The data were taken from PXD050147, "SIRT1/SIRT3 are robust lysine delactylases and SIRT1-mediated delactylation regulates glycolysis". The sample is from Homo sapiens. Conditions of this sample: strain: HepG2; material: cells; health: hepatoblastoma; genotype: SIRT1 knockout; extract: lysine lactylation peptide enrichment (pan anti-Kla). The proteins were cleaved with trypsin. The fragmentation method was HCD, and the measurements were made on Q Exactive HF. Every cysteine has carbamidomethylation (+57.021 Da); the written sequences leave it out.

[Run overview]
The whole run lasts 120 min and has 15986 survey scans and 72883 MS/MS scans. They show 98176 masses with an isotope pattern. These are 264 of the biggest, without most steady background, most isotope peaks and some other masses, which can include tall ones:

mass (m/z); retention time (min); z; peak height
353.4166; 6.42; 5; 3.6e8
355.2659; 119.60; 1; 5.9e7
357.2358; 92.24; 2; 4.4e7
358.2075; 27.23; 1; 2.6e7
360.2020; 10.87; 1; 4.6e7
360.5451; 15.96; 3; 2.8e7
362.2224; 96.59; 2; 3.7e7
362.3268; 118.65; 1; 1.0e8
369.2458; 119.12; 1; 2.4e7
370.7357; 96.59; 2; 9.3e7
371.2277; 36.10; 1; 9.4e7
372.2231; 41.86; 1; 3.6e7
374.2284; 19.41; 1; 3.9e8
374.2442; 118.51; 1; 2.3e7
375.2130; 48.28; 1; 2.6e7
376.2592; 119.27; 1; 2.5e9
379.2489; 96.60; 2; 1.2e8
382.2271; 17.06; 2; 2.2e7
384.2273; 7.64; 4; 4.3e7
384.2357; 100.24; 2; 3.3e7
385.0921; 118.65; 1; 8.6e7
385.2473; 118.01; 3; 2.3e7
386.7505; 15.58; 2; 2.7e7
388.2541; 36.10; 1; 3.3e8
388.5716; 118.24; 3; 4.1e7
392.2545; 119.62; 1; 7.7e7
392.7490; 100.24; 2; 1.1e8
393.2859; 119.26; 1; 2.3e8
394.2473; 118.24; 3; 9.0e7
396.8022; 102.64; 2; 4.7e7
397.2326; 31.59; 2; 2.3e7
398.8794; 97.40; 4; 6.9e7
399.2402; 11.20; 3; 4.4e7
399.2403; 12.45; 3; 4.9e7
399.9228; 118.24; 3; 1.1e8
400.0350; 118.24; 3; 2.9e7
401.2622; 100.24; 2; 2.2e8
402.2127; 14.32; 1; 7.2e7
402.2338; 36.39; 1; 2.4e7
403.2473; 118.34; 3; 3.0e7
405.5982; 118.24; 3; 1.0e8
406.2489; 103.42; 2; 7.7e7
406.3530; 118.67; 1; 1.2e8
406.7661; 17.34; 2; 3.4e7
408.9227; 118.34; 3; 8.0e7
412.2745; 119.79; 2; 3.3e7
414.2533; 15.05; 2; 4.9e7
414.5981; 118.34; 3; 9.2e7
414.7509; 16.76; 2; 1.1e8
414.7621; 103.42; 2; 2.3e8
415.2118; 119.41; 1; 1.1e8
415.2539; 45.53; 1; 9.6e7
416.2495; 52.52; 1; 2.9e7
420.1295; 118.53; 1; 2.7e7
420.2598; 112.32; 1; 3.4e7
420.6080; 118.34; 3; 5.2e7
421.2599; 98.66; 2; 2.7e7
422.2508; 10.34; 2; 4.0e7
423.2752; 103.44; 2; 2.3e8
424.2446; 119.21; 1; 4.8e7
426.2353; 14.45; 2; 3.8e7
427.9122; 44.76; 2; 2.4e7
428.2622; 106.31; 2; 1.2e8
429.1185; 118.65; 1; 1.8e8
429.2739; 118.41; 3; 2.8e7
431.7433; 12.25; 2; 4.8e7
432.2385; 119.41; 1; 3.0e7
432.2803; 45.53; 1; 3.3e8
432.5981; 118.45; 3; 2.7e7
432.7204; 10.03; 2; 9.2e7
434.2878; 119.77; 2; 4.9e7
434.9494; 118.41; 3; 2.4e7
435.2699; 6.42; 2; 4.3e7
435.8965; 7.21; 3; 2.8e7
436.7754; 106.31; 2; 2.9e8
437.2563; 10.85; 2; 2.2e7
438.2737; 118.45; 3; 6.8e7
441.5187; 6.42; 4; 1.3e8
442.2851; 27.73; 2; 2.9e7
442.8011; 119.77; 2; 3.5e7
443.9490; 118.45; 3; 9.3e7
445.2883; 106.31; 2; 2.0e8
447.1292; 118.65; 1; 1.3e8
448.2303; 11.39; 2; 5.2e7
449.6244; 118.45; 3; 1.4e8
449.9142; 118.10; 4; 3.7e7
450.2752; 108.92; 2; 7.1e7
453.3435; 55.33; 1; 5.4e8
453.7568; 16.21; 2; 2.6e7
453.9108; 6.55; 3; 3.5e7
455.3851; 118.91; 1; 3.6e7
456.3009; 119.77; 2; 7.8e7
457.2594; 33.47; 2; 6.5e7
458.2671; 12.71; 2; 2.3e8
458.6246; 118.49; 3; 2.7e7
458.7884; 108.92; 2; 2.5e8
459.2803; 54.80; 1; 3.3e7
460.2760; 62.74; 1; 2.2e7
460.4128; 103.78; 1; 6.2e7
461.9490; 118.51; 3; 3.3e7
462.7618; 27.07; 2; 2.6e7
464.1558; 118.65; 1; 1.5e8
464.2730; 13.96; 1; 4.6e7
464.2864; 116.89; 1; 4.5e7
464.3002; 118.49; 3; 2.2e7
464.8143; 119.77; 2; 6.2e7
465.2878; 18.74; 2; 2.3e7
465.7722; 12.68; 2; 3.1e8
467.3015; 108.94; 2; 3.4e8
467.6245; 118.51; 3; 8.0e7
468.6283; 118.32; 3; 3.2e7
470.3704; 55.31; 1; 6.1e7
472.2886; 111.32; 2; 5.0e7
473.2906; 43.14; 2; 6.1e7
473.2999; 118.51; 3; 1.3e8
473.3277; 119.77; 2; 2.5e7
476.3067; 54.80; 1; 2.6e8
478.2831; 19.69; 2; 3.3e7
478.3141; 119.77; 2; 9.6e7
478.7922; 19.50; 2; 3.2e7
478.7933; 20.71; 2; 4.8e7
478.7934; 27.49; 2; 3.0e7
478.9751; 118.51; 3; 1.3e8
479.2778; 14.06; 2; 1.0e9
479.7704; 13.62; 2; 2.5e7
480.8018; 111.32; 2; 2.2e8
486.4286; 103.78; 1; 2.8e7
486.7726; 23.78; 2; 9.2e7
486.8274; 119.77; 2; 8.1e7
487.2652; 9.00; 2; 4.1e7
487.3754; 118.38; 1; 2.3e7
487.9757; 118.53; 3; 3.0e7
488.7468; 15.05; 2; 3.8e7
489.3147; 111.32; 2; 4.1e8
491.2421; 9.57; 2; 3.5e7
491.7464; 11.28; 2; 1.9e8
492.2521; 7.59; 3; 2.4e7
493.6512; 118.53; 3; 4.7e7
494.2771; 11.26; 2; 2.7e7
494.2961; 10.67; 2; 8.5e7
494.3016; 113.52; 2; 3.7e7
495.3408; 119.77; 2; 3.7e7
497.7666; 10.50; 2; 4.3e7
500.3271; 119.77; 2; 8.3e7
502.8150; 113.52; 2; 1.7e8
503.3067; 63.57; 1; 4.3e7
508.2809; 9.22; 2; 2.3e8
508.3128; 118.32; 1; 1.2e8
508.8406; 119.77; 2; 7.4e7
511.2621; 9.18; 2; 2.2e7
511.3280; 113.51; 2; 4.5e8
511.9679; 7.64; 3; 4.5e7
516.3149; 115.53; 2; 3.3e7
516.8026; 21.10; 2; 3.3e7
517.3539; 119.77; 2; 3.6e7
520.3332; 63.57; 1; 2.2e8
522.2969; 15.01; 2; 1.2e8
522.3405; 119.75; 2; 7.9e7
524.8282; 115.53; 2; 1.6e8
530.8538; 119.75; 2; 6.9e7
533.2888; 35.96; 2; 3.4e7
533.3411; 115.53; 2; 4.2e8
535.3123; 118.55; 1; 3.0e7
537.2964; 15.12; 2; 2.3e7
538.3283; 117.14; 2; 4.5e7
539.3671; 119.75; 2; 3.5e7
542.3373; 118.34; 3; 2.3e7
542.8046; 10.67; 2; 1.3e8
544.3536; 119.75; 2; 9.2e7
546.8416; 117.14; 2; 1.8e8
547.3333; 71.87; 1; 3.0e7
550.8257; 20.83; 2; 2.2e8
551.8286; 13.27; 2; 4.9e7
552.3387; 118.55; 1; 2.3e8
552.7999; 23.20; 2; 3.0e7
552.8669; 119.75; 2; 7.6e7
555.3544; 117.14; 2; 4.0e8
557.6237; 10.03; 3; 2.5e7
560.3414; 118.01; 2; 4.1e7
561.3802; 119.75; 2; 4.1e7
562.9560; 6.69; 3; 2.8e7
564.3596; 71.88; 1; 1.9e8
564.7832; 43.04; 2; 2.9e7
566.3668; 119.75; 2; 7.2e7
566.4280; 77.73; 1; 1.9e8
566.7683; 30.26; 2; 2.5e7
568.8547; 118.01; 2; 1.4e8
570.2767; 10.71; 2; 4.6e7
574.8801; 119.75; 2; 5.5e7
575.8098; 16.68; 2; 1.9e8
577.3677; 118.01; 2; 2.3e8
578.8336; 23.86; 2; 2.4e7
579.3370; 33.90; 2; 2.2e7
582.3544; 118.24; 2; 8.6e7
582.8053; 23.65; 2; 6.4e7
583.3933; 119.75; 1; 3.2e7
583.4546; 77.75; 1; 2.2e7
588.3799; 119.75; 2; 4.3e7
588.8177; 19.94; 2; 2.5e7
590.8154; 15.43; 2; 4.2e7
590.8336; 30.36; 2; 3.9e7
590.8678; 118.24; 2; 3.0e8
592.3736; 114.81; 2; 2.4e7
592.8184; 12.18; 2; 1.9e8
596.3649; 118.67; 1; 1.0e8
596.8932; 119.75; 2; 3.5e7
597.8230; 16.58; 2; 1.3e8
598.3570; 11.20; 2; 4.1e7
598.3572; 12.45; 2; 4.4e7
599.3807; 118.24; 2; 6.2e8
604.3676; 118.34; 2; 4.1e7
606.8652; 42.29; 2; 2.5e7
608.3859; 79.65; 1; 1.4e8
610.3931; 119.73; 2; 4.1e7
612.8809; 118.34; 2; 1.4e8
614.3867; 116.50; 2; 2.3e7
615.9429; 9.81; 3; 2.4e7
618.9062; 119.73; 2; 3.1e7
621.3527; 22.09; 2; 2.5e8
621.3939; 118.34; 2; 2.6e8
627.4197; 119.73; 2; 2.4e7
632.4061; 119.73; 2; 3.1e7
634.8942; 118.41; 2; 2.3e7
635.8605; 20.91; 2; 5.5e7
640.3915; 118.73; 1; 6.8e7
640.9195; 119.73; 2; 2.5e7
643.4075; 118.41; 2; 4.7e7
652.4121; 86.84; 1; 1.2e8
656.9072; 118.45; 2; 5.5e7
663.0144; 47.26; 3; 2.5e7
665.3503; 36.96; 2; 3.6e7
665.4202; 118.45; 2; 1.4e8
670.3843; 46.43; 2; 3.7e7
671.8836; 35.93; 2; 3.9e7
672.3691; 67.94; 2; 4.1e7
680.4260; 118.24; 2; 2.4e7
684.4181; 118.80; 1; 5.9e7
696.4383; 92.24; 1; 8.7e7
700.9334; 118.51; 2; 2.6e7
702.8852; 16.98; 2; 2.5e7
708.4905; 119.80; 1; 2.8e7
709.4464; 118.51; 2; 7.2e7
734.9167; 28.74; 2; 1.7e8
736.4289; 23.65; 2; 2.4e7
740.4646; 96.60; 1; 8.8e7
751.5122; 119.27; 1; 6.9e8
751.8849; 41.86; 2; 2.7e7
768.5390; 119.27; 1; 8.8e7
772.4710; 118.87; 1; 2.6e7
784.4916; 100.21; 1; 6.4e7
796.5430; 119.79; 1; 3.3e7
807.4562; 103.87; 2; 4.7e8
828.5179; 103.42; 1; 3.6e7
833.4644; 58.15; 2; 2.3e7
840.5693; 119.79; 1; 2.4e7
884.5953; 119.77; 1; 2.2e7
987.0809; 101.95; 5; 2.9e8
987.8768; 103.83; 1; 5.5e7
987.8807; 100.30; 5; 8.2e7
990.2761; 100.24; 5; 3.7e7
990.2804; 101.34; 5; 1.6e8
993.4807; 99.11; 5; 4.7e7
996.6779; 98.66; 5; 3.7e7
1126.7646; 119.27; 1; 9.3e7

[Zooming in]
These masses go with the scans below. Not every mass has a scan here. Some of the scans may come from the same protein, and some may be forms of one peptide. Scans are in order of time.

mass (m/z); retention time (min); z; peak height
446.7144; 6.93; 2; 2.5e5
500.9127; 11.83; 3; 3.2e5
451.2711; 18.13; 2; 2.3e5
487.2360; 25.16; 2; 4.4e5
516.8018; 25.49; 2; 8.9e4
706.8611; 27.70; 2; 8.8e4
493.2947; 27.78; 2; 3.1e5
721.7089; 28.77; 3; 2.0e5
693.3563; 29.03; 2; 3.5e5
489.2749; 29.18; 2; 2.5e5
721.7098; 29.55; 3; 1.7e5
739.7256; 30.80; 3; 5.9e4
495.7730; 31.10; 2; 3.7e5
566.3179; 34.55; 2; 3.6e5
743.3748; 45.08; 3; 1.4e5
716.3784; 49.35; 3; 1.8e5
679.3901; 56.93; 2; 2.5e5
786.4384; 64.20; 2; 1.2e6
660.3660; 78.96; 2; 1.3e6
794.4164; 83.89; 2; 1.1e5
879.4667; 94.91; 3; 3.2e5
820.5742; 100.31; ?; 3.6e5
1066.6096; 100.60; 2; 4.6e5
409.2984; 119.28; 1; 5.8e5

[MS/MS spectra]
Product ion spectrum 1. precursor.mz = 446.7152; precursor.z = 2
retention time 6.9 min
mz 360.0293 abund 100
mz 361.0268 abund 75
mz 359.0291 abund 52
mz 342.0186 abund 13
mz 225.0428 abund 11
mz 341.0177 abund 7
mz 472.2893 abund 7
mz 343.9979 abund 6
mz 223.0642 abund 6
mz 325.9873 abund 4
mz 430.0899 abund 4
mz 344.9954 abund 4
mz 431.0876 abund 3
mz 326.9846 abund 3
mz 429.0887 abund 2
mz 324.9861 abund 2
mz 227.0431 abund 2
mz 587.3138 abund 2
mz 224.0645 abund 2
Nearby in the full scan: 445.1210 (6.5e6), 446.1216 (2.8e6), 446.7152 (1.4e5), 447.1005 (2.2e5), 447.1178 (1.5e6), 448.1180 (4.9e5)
Interpreted peaks: {"y3": 472.2893, "y4": 587.3138}
Interpretation: ASM[Oxidation]DPK[Lactyl]R
Estimated confidence: possible, 40%

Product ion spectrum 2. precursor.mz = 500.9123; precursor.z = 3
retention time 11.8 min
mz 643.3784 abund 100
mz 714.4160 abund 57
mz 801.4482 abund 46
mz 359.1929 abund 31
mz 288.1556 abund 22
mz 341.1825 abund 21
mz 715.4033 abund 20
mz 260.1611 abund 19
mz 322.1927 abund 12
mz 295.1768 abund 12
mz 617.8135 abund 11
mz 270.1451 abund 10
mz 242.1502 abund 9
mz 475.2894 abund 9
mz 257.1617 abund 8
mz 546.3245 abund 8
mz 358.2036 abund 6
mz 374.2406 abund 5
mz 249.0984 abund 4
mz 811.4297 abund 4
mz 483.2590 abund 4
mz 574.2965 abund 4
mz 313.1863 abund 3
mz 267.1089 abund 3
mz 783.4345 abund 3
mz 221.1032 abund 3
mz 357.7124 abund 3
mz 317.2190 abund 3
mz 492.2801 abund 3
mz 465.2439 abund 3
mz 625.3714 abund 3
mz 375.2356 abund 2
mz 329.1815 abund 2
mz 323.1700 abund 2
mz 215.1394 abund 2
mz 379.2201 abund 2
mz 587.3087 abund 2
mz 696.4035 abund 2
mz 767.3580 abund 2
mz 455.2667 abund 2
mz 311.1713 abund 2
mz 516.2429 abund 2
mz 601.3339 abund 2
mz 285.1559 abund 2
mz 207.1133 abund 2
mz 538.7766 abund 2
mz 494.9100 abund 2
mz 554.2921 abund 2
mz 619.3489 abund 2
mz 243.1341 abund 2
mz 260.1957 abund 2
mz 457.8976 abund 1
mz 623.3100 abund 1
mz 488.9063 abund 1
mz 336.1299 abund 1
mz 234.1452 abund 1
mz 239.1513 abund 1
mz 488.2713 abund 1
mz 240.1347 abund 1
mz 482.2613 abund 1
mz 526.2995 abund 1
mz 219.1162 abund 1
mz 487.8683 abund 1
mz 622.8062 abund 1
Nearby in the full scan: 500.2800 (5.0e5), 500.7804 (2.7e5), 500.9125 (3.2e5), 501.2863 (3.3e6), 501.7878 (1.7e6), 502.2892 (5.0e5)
Interpreted peaks: {"y2": 375.2356, "y4": 601.3339, "y5^2+": 379.2201, "y7^2+": 465.2439, "y8^2+": 538.7766, "y9^2+": 574.2965, "y10^2+": 617.8135, "y11^3+": 457.8976, "b2": 267.1089, "b2-18": 249.0984, "b3-18": 336.1299, "prec-18^3+": 494.9100}
Interpretation: EHSAFGDRPEK[Lactyl]R
Estimated confidence: possible, 40%

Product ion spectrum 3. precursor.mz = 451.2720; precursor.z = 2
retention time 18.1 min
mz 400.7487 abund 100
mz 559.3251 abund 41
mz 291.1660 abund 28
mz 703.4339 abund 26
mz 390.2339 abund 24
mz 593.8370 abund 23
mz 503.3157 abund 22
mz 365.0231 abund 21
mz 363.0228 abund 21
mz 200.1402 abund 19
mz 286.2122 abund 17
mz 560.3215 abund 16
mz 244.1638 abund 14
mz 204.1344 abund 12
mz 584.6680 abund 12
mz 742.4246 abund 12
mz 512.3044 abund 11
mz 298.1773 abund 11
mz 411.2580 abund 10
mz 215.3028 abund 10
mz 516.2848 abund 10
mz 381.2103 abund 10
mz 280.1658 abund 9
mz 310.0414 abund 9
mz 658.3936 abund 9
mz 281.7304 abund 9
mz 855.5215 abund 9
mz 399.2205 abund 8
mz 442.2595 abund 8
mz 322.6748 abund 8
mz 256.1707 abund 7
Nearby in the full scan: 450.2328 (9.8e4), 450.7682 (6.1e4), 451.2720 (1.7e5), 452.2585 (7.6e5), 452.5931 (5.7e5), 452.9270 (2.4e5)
Interpreted peaks: {"y2": 204.1344, "y3": 291.1660, "y4": 390.2339, "y5": 503.3157, "y6": 703.4339, "y7^2+": 400.7487, "b3": 399.2205, "b4": 512.3044, "b3-18": 381.2103, "prec-18^2+": 442.2595, "internal PK[Lactyl]": 298.1773, "internal PK[Lactyl]I": 411.2580}
Interpretation: TPK[Lactyl]IVSGK
Estimated confidence: likely, 75%

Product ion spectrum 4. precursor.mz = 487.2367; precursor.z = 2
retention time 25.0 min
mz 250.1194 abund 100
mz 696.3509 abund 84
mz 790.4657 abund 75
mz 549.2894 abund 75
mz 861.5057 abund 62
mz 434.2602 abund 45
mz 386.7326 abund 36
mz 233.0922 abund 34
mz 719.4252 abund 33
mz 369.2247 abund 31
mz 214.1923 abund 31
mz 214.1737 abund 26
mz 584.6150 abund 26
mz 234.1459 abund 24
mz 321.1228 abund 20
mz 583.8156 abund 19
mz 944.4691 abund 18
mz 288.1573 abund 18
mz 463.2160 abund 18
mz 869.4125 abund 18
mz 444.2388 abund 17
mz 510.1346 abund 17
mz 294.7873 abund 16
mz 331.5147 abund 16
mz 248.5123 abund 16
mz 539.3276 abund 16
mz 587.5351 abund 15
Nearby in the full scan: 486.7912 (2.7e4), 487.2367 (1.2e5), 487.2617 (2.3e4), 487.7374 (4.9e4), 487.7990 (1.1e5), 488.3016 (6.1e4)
Interpreted peaks: {"y2": 234.1459, "y3": 434.2602, "y4": 549.2894, "y5": 696.3509, "a2": 250.1194, "internal FDK[Lactyl]": 463.2160}
Interpretation: NYFDK[Lactyl]SK
Estimated confidence: probable, 85%

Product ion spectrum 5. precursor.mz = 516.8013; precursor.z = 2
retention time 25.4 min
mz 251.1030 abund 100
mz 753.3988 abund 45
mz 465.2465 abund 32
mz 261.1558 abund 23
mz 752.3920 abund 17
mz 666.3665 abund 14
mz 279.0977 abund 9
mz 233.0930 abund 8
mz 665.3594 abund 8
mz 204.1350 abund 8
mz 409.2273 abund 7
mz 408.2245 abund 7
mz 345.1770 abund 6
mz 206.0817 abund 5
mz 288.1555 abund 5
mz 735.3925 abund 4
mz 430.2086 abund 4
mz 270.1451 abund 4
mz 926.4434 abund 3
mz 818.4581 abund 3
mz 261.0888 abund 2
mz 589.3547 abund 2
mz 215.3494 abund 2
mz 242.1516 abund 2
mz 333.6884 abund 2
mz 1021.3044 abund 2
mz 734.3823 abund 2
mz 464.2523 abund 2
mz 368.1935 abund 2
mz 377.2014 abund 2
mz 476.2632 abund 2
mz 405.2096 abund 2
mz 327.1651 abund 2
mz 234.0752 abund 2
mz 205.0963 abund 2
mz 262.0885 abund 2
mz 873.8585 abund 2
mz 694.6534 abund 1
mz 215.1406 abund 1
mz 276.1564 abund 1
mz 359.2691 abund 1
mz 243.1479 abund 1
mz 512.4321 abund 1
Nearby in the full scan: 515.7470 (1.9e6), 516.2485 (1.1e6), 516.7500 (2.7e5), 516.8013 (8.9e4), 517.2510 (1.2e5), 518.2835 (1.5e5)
Interpreted peaks: {"y2": 276.1564, "y3": 476.2632, "y4": 589.3547, "y6": 818.4581, "b2": 215.1406}
Interpretation: TLTQIK[Lactyl]EK
Estimated confidence: unlikely, 35%
Other contenders: TLTQIKEK[Lactyl], unlikely, 5%

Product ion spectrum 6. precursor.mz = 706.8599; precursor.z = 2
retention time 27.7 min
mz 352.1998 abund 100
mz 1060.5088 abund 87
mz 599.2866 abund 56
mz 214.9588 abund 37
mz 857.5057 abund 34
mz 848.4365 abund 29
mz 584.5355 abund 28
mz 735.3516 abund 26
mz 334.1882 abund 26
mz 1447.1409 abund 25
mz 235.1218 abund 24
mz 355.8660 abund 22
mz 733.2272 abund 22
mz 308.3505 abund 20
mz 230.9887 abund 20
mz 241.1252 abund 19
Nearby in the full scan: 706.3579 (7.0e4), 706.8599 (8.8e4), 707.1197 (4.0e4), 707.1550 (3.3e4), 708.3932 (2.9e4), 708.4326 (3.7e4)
Interpreted peaks: {"y6": 735.3516, "y7": 848.4365, "y9": 1060.5088, "y10^2+": 599.2866, "b3": 352.1998, "b3-18": 334.1882}
Interpretation: TLHPDLGTDK[Lactyl]DK at M+1
Estimated confidence: possible, 40%

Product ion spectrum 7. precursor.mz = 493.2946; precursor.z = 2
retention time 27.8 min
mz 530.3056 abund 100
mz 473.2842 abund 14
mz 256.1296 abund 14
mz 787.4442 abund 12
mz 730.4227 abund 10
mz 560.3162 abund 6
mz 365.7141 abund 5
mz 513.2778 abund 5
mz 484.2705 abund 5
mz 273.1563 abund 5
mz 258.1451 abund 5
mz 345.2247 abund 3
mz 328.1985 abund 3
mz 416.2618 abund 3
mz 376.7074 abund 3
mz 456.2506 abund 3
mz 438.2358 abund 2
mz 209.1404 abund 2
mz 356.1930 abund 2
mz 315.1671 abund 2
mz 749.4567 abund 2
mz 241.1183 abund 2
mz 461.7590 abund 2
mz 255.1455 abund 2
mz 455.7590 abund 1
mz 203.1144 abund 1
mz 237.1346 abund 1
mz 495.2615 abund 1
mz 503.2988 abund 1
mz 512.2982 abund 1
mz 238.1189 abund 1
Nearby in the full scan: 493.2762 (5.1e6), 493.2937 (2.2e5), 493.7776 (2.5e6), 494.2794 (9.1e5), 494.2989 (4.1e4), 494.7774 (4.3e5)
Interpreted peaks: nothing assigned
Interpretation: none found

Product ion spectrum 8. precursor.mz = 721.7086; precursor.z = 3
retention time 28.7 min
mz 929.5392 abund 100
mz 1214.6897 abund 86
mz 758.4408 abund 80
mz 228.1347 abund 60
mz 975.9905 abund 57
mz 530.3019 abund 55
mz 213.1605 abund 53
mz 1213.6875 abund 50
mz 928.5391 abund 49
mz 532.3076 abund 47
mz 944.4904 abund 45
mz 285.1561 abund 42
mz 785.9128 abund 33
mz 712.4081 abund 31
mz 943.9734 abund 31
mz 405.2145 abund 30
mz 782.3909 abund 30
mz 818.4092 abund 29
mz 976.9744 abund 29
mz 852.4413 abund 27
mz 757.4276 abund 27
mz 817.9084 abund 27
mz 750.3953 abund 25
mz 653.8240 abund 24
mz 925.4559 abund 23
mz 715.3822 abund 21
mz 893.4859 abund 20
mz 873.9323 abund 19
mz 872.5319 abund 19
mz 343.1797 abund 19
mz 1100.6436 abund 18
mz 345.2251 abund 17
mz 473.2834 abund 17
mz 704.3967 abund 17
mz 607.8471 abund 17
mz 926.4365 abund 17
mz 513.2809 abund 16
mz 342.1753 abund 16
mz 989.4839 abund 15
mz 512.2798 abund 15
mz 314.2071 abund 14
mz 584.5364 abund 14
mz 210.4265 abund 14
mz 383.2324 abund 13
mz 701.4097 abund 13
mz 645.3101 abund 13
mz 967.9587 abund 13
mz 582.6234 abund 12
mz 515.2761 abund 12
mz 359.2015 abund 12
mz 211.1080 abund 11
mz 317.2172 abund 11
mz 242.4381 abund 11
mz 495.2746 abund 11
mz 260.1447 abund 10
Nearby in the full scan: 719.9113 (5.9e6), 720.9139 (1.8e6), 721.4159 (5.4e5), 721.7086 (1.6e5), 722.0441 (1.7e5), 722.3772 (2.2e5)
Interpreted peaks: {"y6": 715.3822, "y7": 852.4413, "y11^2+": 653.8240, "y13^2+": 782.3909, "y14^2+": 817.9084, "y16^2+": 925.4559, "b2": 213.1605, "b3": 314.2071, "y11-17^2+": 645.3101, "y13-64^2+": 750.3953, "y14-64^2+": 785.9128, "b4-18": 383.2324, "internal LNN": 342.1753, "y14^2+ 13C": 818.4092}
Interpretation: VITSQAGK[Lactyl]GLM[Oxidation]HHLNNAQR
Estimated confidence: possible, 40%

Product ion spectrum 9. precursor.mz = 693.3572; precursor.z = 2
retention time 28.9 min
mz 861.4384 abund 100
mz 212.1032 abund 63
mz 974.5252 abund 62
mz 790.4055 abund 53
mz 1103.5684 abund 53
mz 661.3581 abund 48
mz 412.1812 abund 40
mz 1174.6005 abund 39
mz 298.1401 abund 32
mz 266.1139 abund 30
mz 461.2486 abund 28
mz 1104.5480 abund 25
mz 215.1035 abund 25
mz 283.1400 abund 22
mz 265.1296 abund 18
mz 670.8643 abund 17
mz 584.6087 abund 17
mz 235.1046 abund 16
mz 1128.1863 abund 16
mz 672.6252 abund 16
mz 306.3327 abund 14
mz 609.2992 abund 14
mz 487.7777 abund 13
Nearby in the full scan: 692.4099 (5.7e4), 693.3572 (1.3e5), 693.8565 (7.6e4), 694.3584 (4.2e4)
Interpreted peaks: {"y4": 461.2486, "y5": 661.3581, "y6": 790.4055, "y7": 861.4384, "y8": 974.5252, "y9": 1103.5684, "y10": 1174.6005, "b2": 212.1032, "b3": 283.1400, "b4": 412.1812, "b3-18": 265.1296, "b3-17": 266.1139, "internal PAE": 298.1401}
Interpretation: NPAELAEK[Lactyl]SQAR
Estimated confidence: probable, 90%

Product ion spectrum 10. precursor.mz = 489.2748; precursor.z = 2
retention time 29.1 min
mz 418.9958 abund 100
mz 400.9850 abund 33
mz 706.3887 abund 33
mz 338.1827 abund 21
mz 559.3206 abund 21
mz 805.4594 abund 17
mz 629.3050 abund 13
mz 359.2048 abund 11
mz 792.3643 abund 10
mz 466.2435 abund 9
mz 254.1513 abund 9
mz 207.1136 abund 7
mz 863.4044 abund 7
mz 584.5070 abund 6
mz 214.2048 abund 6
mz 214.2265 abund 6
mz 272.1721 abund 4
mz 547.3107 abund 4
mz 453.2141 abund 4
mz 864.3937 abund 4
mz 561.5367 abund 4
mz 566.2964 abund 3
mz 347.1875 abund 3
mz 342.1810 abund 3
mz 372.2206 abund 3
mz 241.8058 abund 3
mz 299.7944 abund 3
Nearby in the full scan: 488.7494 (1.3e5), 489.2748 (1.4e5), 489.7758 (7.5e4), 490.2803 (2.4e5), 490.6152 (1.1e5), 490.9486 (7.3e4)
Interpreted peaks: {"y2": 272.1721, "y3": 359.2048, "y4": 559.3206, "y6": 805.4594, "y3-17": 342.1810, "b3-18": 254.1513}
Interpretation: ATVFK[Lactyl]SPR
Estimated confidence: probable, 90%

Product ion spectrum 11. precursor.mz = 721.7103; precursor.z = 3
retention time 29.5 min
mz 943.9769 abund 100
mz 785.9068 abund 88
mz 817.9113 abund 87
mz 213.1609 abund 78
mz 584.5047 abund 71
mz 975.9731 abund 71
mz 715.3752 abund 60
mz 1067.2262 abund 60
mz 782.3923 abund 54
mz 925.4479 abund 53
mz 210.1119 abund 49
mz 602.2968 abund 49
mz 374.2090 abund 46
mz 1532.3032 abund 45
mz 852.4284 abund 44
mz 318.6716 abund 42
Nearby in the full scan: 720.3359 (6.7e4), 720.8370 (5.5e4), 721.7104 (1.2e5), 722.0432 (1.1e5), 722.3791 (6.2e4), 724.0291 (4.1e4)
Interpreted peaks: {"y3": 374.2090, "y5": 602.2968, "y6": 715.3752, "y7": 852.4284, "y13^2+": 782.3923, "y14^2+": 817.9113, "y16^2+": 925.4479, "y17^2+": 975.9731, "b2": 213.1609, "y14-64^2+": 785.9068, "y17-64^2+": 943.9769}
Interpretation: VITSQAGK[Lactyl]GLM[Oxidation]HHLNNAQR
Estimated confidence: unlikely, 35%

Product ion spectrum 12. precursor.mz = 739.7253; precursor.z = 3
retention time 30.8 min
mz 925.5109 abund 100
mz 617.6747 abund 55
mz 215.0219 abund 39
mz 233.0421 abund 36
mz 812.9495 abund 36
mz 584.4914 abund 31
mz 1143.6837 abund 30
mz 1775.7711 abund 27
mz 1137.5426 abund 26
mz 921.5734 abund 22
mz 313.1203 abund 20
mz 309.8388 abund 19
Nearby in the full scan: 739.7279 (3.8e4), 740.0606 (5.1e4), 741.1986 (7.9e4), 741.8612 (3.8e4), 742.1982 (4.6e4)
Interpreted peaks: {"y9": 1143.6837, "y13^2+": 812.9495, "y15^2+": 925.5109}
Interpretation: GFYPQSHQEPVK[Lactyl]HRPLPK
Estimated confidence: unlikely, 35%

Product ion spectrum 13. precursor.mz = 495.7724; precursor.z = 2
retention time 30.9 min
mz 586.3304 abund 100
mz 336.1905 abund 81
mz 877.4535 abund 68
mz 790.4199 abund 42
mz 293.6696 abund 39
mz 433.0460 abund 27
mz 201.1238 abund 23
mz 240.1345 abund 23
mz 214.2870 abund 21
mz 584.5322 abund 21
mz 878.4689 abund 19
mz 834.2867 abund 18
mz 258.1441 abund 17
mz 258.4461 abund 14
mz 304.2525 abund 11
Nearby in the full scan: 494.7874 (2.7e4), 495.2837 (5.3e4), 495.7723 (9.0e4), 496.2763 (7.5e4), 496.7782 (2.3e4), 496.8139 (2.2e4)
Interpreted peaks: {"y4": 586.3304, "y4^2+": 293.6696, "y6": 790.4199, "y7": 877.4535, "b2": 201.1238, "b3": 258.1441, "b3-18": 240.1345}
Interpretation: ISGFPK[Lactyl]NR
Estimated confidence: likely, 65%
Other contenders: LSGFPK[Lactyl]NR, unlikely, 10%

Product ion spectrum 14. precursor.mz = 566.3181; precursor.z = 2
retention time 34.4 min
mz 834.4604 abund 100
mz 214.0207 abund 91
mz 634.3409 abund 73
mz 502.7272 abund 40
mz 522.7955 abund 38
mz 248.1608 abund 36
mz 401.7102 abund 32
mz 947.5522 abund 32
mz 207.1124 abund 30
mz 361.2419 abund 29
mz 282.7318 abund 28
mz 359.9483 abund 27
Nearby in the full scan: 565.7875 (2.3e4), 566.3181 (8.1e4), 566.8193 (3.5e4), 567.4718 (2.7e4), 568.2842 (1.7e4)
Interpreted peaks: {"y2": 248.1608, "y3": 361.2419, "y6": 634.3409, "y7": 834.4604, "y8": 947.5522, "y9^2+": 522.7955}
Interpretation: SPIK[Lactyl]ASDLTK
Estimated confidence: probable, 90%

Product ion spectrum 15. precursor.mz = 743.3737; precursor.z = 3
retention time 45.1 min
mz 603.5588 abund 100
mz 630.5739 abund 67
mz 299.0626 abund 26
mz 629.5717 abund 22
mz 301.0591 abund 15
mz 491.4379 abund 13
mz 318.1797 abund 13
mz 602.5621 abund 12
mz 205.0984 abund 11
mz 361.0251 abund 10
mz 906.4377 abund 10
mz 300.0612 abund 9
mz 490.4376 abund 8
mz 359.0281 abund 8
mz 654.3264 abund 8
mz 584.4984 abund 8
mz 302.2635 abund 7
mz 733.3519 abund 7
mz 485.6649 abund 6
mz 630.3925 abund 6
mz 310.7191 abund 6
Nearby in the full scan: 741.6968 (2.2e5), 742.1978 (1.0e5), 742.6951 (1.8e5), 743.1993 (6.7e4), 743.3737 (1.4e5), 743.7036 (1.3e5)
Interpreted peaks: {"y11^2+": 654.3264, "y13^2+": 733.3519, "y17^2+": 906.4377, "b2": 205.0984, "b3": 318.1797}
Interpretation: FGIVTSSAGTGTTEDTEAK[Lactyl]KR
Estimated confidence: unlikely, 15%
Other contenders: FGIVTSSAGTGTTEDTEAKK[Lactyl]R, unlikely, 15%

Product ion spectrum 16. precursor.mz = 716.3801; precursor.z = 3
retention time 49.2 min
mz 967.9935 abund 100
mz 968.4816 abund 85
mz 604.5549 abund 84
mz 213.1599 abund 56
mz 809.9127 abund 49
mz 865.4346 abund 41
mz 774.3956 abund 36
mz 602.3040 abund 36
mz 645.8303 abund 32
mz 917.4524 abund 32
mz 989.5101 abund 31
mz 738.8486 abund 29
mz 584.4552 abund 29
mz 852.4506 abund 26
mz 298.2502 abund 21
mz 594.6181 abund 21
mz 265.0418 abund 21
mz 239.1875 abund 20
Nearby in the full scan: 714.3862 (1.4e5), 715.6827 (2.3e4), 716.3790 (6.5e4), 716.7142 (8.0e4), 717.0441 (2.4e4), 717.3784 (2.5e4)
Interpreted peaks: {"y5": 602.3040, "y7": 852.4506, "y8": 989.5101, "y11^2+": 645.8303, "y13^2+": 774.3956, "y14^2+": 809.9127, "y16^2+": 917.4524, "y17^2+": 967.9935, "b2": 213.1599, "y15-17^2+": 865.4346}
Interpretation: VITSQAGK[Lactyl]GLMHHLNNAQR
Estimated confidence: possible, 40%

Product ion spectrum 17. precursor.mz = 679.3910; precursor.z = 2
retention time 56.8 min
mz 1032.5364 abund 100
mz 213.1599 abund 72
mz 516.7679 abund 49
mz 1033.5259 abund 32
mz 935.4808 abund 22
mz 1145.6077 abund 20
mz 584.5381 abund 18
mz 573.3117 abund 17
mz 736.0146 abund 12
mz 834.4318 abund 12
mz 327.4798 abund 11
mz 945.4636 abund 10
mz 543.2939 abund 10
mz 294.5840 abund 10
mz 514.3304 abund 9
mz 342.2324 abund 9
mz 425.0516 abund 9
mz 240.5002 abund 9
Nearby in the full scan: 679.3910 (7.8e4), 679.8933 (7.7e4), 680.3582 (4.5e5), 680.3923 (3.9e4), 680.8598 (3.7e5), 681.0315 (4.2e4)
Interpreted peaks: {"y7": 834.4318, "y8": 935.4808, "y9": 1032.5364, "y9^2+": 516.7679, "y10": 1145.6077, "y10^2+": 573.3117, "b2": 213.1599}
Interpretation: IVLPTEK[Lactyl]TTGAR
Estimated confidence: unlikely, 30%

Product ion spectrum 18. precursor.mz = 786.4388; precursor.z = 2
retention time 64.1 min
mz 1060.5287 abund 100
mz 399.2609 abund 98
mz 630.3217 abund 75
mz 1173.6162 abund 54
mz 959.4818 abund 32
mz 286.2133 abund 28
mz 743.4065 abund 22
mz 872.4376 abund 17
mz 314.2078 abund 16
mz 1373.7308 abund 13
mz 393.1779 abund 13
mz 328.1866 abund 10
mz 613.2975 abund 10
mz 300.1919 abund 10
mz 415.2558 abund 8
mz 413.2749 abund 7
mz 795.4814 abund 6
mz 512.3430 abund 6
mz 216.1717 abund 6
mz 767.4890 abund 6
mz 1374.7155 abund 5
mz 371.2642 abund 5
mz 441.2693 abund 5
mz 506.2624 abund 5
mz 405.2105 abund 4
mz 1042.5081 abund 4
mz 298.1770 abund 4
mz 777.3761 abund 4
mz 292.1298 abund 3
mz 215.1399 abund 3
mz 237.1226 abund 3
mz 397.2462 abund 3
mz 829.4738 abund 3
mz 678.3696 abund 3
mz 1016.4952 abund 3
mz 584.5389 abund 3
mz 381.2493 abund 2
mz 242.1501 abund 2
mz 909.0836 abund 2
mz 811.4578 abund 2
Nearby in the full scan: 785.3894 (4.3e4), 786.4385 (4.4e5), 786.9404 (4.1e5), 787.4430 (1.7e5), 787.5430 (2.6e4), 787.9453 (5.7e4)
Interpreted peaks: {"y3": 405.2105, "y5": 630.3217, "y6": 743.4065, "y8": 959.4818, "y9": 1060.5287, "y10": 1173.6162, "y11": 1373.7308, "b3": 399.2609, "b4": 512.3430, "b7": 829.4738, "y5-17": 613.2975, "y11-18^2+": 678.3696, "b3-18": 381.2493, "b7-18": 811.4578, "a3": 371.2642, "internal IT": 215.1399, "internal K[Lactyl]I-28": 286.2133, "internal VK[Lactyl]": 300.1919, "internal K[Lactyl]I": 314.2078, "internal K[Lactyl]IT-18": 397.2462, "internal VK[Lactyl]I": 413.2749, "internal K[Lactyl]IT": 415.2558}
Interpretation: VVK[Lactyl]ITSEIPQTER
Estimated confidence: likely, 75%

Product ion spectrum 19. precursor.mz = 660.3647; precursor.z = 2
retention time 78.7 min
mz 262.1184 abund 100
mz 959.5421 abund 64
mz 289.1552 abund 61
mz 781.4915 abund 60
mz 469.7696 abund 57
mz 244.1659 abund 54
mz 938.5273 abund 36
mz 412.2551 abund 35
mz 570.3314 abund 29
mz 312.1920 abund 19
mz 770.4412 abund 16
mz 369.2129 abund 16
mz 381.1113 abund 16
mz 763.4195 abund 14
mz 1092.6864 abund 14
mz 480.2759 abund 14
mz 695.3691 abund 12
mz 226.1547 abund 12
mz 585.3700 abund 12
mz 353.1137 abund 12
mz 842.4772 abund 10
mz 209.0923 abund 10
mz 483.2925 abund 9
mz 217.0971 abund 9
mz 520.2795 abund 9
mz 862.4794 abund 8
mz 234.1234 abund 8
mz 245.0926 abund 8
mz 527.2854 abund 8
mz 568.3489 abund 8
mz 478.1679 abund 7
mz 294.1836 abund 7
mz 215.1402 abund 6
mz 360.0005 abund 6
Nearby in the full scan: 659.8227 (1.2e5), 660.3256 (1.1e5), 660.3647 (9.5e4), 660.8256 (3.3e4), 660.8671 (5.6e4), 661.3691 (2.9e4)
Interpreted peaks: {"y6": 763.4195, "y7": 862.4794, "y8": 959.5421, "y8^2+": 480.2759, "b2": 262.1184, "b2-17": 245.0926, "a2": 234.1234}
Interpretation: FNVPVSLESK[Lactyl]K
Estimated confidence: unlikely, 30%
Other contenders: FNVPVSLESKK[Lactyl], unlikely, 5%

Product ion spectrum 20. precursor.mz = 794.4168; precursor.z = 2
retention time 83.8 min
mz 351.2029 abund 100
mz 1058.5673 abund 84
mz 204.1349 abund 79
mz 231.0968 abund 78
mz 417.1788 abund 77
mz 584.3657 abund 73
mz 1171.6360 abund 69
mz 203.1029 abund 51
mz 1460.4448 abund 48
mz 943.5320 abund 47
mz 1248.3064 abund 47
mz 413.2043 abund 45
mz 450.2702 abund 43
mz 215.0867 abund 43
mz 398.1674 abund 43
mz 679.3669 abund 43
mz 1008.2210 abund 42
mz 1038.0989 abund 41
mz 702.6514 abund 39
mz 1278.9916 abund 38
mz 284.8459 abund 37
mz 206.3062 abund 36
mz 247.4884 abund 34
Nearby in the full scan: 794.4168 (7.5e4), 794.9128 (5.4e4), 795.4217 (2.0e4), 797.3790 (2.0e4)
Interpreted peaks: {"y2": 204.1349, "y3": 351.2029, "y4": 450.2702, "y8": 943.5320, "y9": 1058.5673, "y10": 1171.6360, "y11^2+": 679.3669, "b2": 231.0968, "b3": 417.1788, "a2": 203.1029}
Interpretation: TEWLDGK[Lactyl]HVVFGK
Estimated confidence: likely, 70%

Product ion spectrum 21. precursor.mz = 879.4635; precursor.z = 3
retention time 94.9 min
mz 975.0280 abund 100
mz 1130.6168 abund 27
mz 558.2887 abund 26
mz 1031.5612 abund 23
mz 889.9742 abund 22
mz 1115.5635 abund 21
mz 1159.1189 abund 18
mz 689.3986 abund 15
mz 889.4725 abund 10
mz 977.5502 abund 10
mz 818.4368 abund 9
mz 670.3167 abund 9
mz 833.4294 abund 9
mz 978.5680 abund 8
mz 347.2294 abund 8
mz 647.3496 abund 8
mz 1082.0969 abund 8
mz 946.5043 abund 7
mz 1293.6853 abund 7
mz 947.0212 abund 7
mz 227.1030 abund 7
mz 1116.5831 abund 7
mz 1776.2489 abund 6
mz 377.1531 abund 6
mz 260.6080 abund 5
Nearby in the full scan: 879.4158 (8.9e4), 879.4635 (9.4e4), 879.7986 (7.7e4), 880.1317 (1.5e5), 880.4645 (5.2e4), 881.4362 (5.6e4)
Interpreted peaks: {"y6": 689.3986, "y7": 818.4368, "y8": 889.4725, "y10": 1115.5635, "y10^2+": 558.2887, "y15^2+": 833.4294, "y16^2+": 889.9742, "y17^2+": 946.5043, "y18^2+": 975.0280, "y19^2+": 1031.5612, "y20^2+": 1082.0969, "y21^2+": 1130.6168, "y22^2+": 1159.1189, "b7-18": 670.3167, "internal PE": 227.1030}
Interpretation: GDFGPTLGLLRPAPEPEAEGSAVK[Lactyl]R
Estimated confidence: likely, 80%

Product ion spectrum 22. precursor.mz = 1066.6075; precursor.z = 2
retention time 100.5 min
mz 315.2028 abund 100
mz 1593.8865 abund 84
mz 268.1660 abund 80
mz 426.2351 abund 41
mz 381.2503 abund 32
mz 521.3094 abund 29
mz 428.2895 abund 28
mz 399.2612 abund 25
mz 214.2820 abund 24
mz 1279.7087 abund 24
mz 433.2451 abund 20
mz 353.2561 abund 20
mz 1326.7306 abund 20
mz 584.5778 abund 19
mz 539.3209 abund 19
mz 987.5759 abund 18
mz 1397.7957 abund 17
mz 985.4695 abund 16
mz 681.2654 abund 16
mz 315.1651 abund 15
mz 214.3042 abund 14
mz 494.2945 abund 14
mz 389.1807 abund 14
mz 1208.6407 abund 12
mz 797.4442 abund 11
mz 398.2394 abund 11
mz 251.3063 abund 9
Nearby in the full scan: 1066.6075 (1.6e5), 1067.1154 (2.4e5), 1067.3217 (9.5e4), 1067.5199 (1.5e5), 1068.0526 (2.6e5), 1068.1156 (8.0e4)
Interpreted peaks: {"y3": 315.2028, "y4": 428.2895, "y12": 1326.7306, "y13": 1397.7957, "y15": 1593.8865, "y15^2+": 797.4442, "y19^2+": 987.5759, "b5": 426.2351, "b6": 539.3209, "b6-18": 521.3094, "a5": 398.2394, "internal PGL": 268.1660, "internal NK[Lactyl]": 315.1651, "internal PGLL": 381.2503}
Interpretation: ASPGLLPVANGNSLNK[Lactyl]VIPAK
Estimated confidence: unlikely, 25%

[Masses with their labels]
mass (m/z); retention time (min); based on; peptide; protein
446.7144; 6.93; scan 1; ASM[Oxidation]DPK[Lactyl]R (only a guess); DNTTIP2, if the peptide is right
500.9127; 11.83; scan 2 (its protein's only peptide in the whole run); EHSAFGDRPEK[Lactyl]R (only a guess); SEC16A, if the peptide is right (rests on one peptide)
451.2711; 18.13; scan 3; TPK[Lactyl]IVSGK (uncertain); LDHA, if the peptide is right
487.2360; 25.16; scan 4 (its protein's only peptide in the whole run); NYFDK[Lactyl]SK; ZCRB1 (rests on one peptide)
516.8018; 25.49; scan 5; TLTQIK[Lactyl]EK (only a guess); DNTTIP2, if the peptide is right
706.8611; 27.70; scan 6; TLHPDLGTDK[Lactyl]DK at M+1 (only a guess); LDHA, if the peptide is right
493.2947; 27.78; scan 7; unlabelled; -
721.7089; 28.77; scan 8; VITSQAGK[Lactyl]GLM[Oxidation]HHLNNAQR (only a guess); MEF2D, if the peptide is right
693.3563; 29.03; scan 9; NPAELAEK[Lactyl]SQAR; ATXN1L
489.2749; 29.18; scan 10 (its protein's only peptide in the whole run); ATVFK[Lactyl]SPR; UBXN2B (rests on one peptide)
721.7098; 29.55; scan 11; VITSQAGK[Lactyl]GLM[Oxidation]HHLNNAQR (only a guess); MEF2D, if the peptide is right
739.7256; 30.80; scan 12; GFYPQSHQEPVK[Lactyl]HRPLPK (only a guess); ATXN1L, if the peptide is right
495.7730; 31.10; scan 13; ISGFPK[Lactyl]NR (uncertain); LDHA (or a close relative), if the peptide is right
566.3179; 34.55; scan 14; SPIK[Lactyl]ASDLTK; DNTTIP2
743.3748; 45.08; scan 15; FGIVTSSAGTGTTEDTEAK[Lactyl]KR (only a guess); SARNP, if the peptide is right
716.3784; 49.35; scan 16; VITSQAGK[Lactyl]GLMHHLNNAQR (only a guess); MEF2D, if the peptide is right
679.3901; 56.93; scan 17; IVLPTEK[Lactyl]TTGAR (only a guess); DNTTIP2, if the peptide is right
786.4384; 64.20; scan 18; VVK[Lactyl]ITSEIPQTER (uncertain); SARNP, if the peptide is right
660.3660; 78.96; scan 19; FNVPVSLESK[Lactyl]K (only a guess); SARNP, if the peptide is right
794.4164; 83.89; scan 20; TEWLDGK[Lactyl]HVVFGK (uncertain); PPIA, if the peptide is right
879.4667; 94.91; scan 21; GDFGPTLGLLRPAPEPEAEGSAVK[Lactyl]R (uncertain); MEF2D (or a close relative), if the peptide is right
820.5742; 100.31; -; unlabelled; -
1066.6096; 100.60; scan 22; ASPGLLPVANGNSLNK[Lactyl]VIPAK (only a guess); MEF2D (or a close relative), if the peptide is right
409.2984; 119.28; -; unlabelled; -